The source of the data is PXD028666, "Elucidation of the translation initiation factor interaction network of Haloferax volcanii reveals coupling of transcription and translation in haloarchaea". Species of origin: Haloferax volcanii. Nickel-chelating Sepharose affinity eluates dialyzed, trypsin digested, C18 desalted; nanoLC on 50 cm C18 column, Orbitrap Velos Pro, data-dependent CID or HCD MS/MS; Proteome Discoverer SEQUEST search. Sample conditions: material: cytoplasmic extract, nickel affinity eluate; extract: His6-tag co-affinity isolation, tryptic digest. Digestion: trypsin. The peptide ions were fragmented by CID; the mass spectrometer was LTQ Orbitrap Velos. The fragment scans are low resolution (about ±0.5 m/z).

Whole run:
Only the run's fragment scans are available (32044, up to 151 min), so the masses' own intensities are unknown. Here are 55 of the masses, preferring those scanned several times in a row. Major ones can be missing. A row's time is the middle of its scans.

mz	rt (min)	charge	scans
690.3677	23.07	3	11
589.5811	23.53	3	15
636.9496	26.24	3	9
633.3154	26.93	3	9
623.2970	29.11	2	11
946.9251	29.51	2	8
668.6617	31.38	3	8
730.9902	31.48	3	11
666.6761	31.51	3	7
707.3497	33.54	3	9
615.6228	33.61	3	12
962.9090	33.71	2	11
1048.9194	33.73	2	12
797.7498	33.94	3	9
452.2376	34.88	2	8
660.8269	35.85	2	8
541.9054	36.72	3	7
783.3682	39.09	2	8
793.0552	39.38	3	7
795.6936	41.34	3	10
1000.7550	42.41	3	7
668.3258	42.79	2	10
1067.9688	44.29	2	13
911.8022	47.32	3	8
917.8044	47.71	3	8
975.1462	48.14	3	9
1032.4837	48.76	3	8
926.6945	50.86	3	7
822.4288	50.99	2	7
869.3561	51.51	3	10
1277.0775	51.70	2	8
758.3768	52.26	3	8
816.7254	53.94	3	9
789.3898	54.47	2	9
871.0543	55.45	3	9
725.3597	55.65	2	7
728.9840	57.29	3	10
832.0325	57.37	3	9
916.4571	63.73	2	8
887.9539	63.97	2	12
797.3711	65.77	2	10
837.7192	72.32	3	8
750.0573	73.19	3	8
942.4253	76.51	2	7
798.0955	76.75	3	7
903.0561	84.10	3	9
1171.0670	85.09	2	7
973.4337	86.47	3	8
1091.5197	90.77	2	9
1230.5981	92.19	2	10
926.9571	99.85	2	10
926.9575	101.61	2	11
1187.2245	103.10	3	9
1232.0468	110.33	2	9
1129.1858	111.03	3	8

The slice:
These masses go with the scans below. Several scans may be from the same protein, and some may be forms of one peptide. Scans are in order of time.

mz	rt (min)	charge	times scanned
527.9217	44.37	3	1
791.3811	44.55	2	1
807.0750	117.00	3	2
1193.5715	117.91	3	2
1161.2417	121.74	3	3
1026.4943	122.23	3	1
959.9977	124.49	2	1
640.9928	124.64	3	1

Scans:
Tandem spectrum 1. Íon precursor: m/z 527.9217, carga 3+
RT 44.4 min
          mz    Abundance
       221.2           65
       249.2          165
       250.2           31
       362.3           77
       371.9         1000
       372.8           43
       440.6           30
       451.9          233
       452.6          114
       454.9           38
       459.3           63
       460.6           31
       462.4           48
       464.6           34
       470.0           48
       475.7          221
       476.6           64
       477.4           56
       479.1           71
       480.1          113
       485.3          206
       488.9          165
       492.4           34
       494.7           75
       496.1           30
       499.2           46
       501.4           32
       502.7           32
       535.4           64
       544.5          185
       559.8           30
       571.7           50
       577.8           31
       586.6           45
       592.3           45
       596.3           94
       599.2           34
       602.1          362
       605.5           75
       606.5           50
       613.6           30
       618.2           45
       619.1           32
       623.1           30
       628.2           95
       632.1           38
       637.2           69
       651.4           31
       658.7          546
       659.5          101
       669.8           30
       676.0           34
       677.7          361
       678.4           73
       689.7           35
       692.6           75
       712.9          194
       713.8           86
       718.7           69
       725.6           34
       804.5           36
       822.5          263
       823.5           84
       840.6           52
Top candidate: EHLDETDYRIYK (near certain)
Peak annotations:
- 371.9: y(5)++
- 658.7: y(10)++
- 602.1: y(9)++
- 485.3: y(11)+++
- 544.5: y(8)++
- 249.2: b(2)-H2O
- 480.1: y(7)++
- 628.2: b(10)-H2O++ or b(10)-NH3++
- 596.3: a(5)

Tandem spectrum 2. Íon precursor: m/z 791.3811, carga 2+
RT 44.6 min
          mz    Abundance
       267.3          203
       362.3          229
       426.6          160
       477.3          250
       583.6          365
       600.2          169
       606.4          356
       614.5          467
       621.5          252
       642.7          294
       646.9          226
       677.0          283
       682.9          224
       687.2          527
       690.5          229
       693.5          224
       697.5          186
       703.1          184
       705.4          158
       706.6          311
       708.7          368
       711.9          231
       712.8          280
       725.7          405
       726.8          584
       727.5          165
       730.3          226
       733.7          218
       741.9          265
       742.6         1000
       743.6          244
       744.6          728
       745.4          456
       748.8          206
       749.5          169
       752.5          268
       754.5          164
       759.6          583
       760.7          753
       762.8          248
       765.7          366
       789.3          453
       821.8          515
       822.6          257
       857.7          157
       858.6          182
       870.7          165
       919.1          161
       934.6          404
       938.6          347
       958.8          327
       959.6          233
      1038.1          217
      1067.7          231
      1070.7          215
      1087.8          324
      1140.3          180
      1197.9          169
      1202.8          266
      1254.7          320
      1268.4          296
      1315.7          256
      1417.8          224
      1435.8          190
Top candidate: EHLDETDYRIYK (near certain)
Peak annotations:
- 742.6: y(5)
- 606.4: b(5)-H2O
- 958.8: y(7)
- 1087.8: y(8)
- 1254.7: b(10)-H2O
- 1202.8: y(9)
- 822.6: b(7)-H2O
- 1315.7: y(10)
- 477.3: b(4)-H2O
- 743.6: y(5) isotope
- 362.3: b(3)-H2O
- 1417.8: b(11)-H2O
- 1070.7: y(8)-NH3
- 267.3: b(2)
- 1435.8: b(11)
- 857.7: y(6)

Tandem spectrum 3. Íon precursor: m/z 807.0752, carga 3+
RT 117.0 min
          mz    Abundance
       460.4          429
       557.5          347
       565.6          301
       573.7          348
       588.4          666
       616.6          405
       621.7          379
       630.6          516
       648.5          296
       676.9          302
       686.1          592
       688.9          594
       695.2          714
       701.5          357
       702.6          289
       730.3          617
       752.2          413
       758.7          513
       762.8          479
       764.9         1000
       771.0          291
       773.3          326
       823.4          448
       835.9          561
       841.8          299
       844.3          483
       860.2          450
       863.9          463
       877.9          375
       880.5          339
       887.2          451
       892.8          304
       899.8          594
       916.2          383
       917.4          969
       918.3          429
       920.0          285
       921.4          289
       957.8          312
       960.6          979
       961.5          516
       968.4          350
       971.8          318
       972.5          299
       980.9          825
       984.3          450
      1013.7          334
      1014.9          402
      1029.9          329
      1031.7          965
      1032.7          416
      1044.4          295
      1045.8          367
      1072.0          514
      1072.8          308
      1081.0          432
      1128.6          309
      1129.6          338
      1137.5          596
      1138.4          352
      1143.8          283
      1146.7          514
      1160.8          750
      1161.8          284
Top candidate: TNERSAATEWLENDTIQSLLK (near certain)
Peak annotations:
- 1031.7: y(9)
- 980.9: b(17)++
- 1160.8: y(10)
- 695.2: b(12)++
- 588.4: y(5) or b(5)
- 730.3: b(7) or y(12)++
- 1137.5: b(20)++
- 630.6: b(11)++
- 1146.7: b(10)
- 860.2: b(15)++
- 460.4: y(4)
- 1032.7: y(9) isotope
- 752.2: b(13)++
- 701.5: y(6)
- 1161.8: y(10) isotope
- 1143.8: y(10)-NH3

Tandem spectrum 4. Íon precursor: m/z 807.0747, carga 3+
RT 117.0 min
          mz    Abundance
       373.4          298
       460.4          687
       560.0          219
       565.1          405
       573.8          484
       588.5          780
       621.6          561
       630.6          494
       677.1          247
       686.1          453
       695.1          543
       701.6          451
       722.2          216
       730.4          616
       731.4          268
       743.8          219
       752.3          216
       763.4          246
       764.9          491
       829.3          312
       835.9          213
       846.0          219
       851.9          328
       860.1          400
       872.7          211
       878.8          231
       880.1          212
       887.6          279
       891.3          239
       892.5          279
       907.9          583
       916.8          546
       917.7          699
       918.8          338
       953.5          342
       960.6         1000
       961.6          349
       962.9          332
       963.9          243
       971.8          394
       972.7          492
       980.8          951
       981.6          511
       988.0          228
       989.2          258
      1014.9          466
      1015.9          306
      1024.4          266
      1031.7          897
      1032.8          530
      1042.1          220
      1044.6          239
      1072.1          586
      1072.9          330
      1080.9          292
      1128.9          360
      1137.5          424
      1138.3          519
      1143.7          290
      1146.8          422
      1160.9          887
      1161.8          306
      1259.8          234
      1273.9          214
The same precursor as scan 3 and at about the same time. Shared peaks include scan 3's b(13)++, b(15)++, b(17)++, b(20)++, y(4), y(6), y(9) and y(10).
Top candidate: TNERSAATEWLENDTIQSLLK (near certain)
Peak annotations:
- 980.8: b(17)++
- 1031.7: y(9)
- 1160.9: y(10)
- 588.5: y(5)
- 917.7: y(8)
- 460.4: y(4)
- 730.4: b(7) or y(12)++
- 916.8: y(16)++ or b(16)++
- 695.1: b(12)++
- 1032.8: y(9) isotope
- 630.6: b(11)++
- 573.8: b(10)++
- 701.6: y(6)
- 1137.5: b(20)++
- 1146.8: b(10)
- 860.1: b(15)++
- 918.8: y(8) isotope
- 1161.8: y(10) isotope
- 373.4: y(3)
- 1080.9: b(19)++
- 1143.7: y(10)-NH3
- 1024.4: b(18)++
- 1259.8: b(11)
- 752.3: b(13)++
- 1273.9: y(11)

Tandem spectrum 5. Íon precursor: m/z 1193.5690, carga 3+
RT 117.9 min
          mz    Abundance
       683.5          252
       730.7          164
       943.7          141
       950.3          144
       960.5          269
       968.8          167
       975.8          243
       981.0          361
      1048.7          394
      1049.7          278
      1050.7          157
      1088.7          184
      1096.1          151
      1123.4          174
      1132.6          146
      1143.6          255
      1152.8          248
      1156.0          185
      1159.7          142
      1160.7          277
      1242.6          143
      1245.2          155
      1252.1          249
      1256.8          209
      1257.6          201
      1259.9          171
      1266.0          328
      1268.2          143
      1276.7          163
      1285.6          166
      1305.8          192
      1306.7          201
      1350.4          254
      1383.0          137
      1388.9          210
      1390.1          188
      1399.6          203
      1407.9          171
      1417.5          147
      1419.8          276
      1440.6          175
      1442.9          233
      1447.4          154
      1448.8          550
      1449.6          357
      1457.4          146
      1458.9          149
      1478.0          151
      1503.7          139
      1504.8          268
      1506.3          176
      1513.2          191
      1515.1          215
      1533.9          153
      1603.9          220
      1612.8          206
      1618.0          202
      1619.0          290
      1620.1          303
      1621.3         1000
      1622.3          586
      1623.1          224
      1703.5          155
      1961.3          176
Top candidate: TNERSAATEWLEN(+0.98)DTIQSLLKEHLDETDYR (likely) / TNERSAATEWLENDTIQ(+0.98)SLLKEHLDETDYR (long shot)
Peak annotations (first sequence):
- 1621.3: b(28)++
- 1448.8: b(25)++
- 1048.7: y(8)
- 981.0: b(17)++ or y(16)++
- 1266.0: b(22)++
- 1620.1: y(13) isotope
- 1619.0: y(13)
- 1049.7: y(8) isotope
- 1160.7: y(19)++ or y(9)-NH3
- 960.5: b(9)
- 683.5: y(5)
- 1388.9: b(12)
- 1618.0: y(27)++
- 1305.8: y(10)
- 1259.9: b(11)
- 730.7: b(7)
- 1096.1: y(18)++
- 1242.6: b(11)-NH3
- 1159.7: y(9)-H2O
- 943.7: b(9)-NH3
- 1503.7: b(13)

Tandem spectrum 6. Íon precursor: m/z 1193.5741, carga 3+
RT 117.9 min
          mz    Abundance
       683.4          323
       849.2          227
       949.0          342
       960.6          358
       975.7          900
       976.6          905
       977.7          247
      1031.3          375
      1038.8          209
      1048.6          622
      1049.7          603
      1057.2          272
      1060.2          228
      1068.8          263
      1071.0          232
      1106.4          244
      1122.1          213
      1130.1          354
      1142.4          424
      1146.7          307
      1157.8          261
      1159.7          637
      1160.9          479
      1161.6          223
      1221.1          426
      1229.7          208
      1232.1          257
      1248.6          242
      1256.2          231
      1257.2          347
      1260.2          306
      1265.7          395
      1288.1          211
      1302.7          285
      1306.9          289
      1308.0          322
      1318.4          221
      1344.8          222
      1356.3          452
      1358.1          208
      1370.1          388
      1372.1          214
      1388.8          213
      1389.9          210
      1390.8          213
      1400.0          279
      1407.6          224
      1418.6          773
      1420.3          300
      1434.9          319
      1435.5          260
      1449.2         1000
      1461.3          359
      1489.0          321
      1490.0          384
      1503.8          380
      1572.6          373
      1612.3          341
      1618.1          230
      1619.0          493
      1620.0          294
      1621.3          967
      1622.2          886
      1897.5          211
Top candidate: TNERSAATEWLENDTIQSLLKEHLDETDYR as its M+1 isotope (toss-up) / TNERSAATEWLEN(+0.98)DTIQSLLKEHLDETDYR (long shot) / TNERSAATEWLENDTIQ(+0.98)SLLKEHLDETDYR (long shot)
Peak annotations (first sequence):
- 1418.6: y(11)
- 1048.6: y(8)
- 1619.0: y(13)
- 1265.7: b(22)++
- 960.6: b(9)
- 683.4: y(5)
- 1146.7: b(10)
- 1620.0: y(13) isotope
- 1388.8: b(12)
- 1390.8: b(24)++
- 1389.9: b(12) isotope
- 1038.8: y(17)++

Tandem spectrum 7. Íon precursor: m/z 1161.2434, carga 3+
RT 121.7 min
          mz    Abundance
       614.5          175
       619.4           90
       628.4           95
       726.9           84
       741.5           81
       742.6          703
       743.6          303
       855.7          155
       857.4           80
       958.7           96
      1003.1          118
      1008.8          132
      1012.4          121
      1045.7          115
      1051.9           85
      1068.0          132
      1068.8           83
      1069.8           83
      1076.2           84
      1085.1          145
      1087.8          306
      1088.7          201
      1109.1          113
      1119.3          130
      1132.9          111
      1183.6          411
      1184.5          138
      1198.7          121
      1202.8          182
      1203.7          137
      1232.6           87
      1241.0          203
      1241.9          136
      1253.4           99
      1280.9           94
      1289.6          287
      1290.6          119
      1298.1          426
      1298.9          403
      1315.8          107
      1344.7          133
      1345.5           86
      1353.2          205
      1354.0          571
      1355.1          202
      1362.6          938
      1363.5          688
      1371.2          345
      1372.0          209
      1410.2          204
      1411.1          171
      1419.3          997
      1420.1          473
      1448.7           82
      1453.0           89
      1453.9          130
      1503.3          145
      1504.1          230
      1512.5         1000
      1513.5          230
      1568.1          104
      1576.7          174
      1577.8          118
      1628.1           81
Against scan 2, the neutral mass is about 1899.96 Da heavier. The peaks in common include scan 2's y(5), y(6), y(7), y(8), y(9) and y(10).
Top candidate: SAATEWLENDTIQSLLKEHLDETDYRIYK (near certain)
Peak annotations:
- 1362.6: y(22)++
- 742.6: y(5)
- 1298.1: y(21)++
- 1183.6: y(19)++
- 1087.8: y(8)
- 743.6: y(5) isotope
- 1241.0: y(20)++
- 1088.7: y(8) isotope
- 1202.8: y(9)
- 1576.7: y(25)++
- 855.7: y(13)++
- 1203.7: y(9) isotope
- 1012.4: y(16)++
- 1132.9: y(18)++
- 1315.8: y(10)
- 958.7: y(7)
- 628.4: b(6)-H2O
- 1453.0: y(11)
- 1076.2: y(17)++
- 741.5: b(7)-H2O
- 857.4: y(6)

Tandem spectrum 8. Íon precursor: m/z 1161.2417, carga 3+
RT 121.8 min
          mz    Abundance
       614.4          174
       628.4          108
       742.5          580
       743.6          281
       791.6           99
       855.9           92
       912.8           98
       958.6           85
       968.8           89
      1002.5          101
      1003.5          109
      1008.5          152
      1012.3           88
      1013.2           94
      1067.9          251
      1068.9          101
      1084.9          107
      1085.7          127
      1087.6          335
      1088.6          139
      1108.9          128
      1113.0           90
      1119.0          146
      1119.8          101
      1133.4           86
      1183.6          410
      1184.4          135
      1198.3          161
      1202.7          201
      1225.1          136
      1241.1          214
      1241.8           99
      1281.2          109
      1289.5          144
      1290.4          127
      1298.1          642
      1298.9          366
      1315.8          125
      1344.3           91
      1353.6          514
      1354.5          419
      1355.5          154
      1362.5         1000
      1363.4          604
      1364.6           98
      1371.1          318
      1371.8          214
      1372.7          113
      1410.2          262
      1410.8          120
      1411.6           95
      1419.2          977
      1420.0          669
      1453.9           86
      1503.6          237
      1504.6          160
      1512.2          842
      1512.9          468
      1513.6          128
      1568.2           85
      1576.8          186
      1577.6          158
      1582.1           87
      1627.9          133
Same precursor as scan 7 and at about the same time. Shared peaks include that scan's y(9), y(10), y(16)++, y(19)++, y(20)++, y(21)++, y(22)++ and y(25)++.
Top candidate: SAATEWLENDTIQSLLKEHLDETDYRIYK (near certain)
Peak annotations:
- 1362.5: y(22)++
- 1419.2: y(23)++
- 1512.2: y(24)++
- 1298.1: y(21)++
- 742.5: y(5)
- 1183.6: y(19)++
- 1087.6: y(8)
- 1371.1: b(24)++
- 743.6: y(5) isotope
- 1241.1: y(20)++
- 1202.7: y(9)
- 1576.8: y(25)++
- 1198.3: b(21)++
- 1008.5: y(24)+++
- 1088.6: y(8) isotope
- 1108.9: y(27)+++
- 1315.8: y(10)
- 628.4: b(6)-H2O
- 1002.5: b(9)
- 791.6: y(12)++
- 968.8: y(15)++ or b(25)+++
- 1012.3: y(16)++
- 1582.1: y(12)
- 958.6: y(7)

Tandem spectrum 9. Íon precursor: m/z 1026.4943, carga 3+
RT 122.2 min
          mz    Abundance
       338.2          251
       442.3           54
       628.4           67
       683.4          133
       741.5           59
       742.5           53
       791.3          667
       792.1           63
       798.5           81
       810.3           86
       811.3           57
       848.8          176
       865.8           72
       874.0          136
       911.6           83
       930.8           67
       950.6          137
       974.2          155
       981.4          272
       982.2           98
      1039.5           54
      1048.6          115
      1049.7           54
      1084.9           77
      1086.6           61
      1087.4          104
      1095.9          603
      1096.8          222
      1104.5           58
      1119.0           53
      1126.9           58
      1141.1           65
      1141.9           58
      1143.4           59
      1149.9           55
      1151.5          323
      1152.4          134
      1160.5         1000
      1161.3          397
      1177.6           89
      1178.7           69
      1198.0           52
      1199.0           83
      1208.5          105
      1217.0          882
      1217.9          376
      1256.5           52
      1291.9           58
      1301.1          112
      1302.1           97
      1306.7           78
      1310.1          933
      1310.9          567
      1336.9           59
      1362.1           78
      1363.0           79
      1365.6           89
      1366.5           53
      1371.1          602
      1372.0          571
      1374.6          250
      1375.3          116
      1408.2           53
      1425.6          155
Against scan 8, this peptide measures about 404.24 Da lighter. Shared peaks include scan 8's b(21)++ and b(24)++. Moved by the same mass: that scan's y(5) to 338.2 (y(2) here), y(8) to 683.4 (y(5) here), y(9) to 798.5 (y(6) here), y(10) to 911.6 (y(7) here), y(12) to 1177.6 (y(9) here).
Top candidate: SAATEWLENDTIQSLLKEHLDETDYR (near certain)
Peak annotations:
- 1160.5: y(19)++
- 1310.1: y(21)++
- 1217.0: y(20)++
- 1095.9: y(18)++
- 1371.1: b(24)++
- 981.4: y(16)++
- 338.2: y(2)
- 1374.6: y(22)++
- 974.2: y(24)+++
- 874.0: y(14)++
- 683.4: y(5)
- 1048.6: y(8)
- 1177.6: y(9)
- 810.3: y(13)++
- 911.6: y(7)
- 798.5: y(6)
- 1178.7: y(9) isotope
- 628.4: b(6)-H2O
- 930.8: y(15)++
- 1086.6: y(18)-H2O++
- 741.5: b(7)-H2O
- 442.3: b(5)-H2O
- 1049.7: y(8) isotope
- 1198.0: b(21)++

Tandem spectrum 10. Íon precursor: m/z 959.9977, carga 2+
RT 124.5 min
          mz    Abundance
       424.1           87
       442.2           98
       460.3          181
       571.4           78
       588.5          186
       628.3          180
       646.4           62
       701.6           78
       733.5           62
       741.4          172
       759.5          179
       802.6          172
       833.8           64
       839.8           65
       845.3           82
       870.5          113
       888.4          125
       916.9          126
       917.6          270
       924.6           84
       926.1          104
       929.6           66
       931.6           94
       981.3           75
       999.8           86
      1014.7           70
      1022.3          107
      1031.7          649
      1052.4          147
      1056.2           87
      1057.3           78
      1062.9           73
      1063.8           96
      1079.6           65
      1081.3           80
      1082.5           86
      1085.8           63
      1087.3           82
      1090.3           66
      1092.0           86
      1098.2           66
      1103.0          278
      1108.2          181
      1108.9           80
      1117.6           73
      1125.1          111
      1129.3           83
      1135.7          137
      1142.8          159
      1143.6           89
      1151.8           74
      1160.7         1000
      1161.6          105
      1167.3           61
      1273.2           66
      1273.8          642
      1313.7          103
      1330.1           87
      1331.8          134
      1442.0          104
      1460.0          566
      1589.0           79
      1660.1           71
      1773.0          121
Compared with scan 4, this peptide measures about 500.22 Da lighter. Recurring here: that scan's y(5), y(6), y(8), y(9), y(10) and y(11). Shifted by that mass: that scan's b(10) to 646.4 (b(6) here), b(11) to 759.5 (b(7) here).
Top candidate: SAATEWLENDTIQSLLK (very likely)
Peak annotations:
- 1160.7: y(10)
- 1031.7: y(9)
- 1273.8: y(11)
- 1460.0: y(12)
- 917.6: y(8)
- 588.5: y(5)
- 460.3: b(5) or y(4)
- 628.3: b(6)-H2O
- 759.5: b(7)
- 802.6: y(7)
- 741.4: b(7)-H2O
- 1142.8: y(10)-H2O
- 1331.8: b(12)
- 888.4: b(8)
- 1773.0: b(16)
- 870.5: b(8)-H2O
- 1161.6: y(10) isotope
- 1313.7: b(12)-H2O
- 442.2: b(5)-H2O
- 1143.6: y(10)-H2O isotope
- 1589.0: y(13)
- 571.4: y(5)-NH3
- 701.6: y(6)
- 1117.6: b(10)
- 1660.1: b(15)
- 1014.7: y(9)-NH3
- 646.4: b(6)

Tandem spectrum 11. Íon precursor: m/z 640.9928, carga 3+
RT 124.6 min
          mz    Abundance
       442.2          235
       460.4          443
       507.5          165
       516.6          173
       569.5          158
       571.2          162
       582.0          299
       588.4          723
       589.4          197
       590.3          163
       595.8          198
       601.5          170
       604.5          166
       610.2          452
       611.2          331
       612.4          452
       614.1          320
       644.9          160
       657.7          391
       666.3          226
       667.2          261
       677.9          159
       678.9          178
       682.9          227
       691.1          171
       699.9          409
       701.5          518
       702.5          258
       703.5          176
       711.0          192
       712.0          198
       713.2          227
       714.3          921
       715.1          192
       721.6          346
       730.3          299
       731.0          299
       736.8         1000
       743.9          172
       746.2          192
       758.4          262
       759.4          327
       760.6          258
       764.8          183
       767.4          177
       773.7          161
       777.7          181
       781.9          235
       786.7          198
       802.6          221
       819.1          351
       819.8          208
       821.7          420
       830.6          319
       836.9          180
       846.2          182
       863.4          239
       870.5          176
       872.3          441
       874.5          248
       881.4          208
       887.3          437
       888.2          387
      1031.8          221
Top candidate: SAATEWLEN(+0.98)DTIQSLLK as its M+1 isotope (likely)
Peak annotations:
- 588.4: y(5)
- 701.5: y(6)
- 610.2: b(11)++
- 460.4: y(4)
- 887.3: b(16)++
- 759.4: b(7)
- 731.0: b(13)++ or y(12)++
- 702.5: y(6) isotope
- 442.2: b(5)-H2O
- 802.6: y(7)
- 589.4: y(5) isotope
- 846.2: y(14)++
- 870.5: b(8)-H2O

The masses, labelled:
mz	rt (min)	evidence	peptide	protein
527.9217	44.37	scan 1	EHLDETDYRIYK	Lrp/AsnC family transcriptional regulator (A0A8T5C575)
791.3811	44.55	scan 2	EHLDETDYRIYK	Lrp/AsnC family transcriptional regulator (A0A8T5C575)
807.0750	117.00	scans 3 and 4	TNERSAATEWLENDTIQSLLK	Lrp/AsnC family transcriptional regulator (A0A8T5C575)
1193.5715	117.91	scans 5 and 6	TNERSAATEWLEN(+0.98)DTIQSLLKEHLDETDYR (site uncertain)	Lrp/AsnC family transcriptional regulator (A0A8T5C575)
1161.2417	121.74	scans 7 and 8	SAATEWLENDTIQSLLKEHLDETDYRIYK	Lrp/AsnC family transcriptional regulator (A0A8T5C575)
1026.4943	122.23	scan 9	SAATEWLENDTIQSLLKEHLDETDYR	Lrp/AsnC family transcriptional regulator (A0A8T5C575)
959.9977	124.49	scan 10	SAATEWLENDTIQSLLK	Lrp/AsnC family transcriptional regulator (A0A8T5C575)
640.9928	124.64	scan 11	SAATEWLEN(+0.98)DTIQSLLK as its M+1 isotope (uncertain)	Lrp/AsnC family transcriptional regulator (A0A8T5C575), if the peptide is right

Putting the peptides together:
- Scans 1, 2, 3, 4, 5, 7, 8, 9 and 10: 6 peptides of Lrp/AsnC family transcriptional regulator (JK351_17830, A0A8T5C575). These scans cover residues 2-34 of its 174 residues. Scans 6 and 11 may belong here too.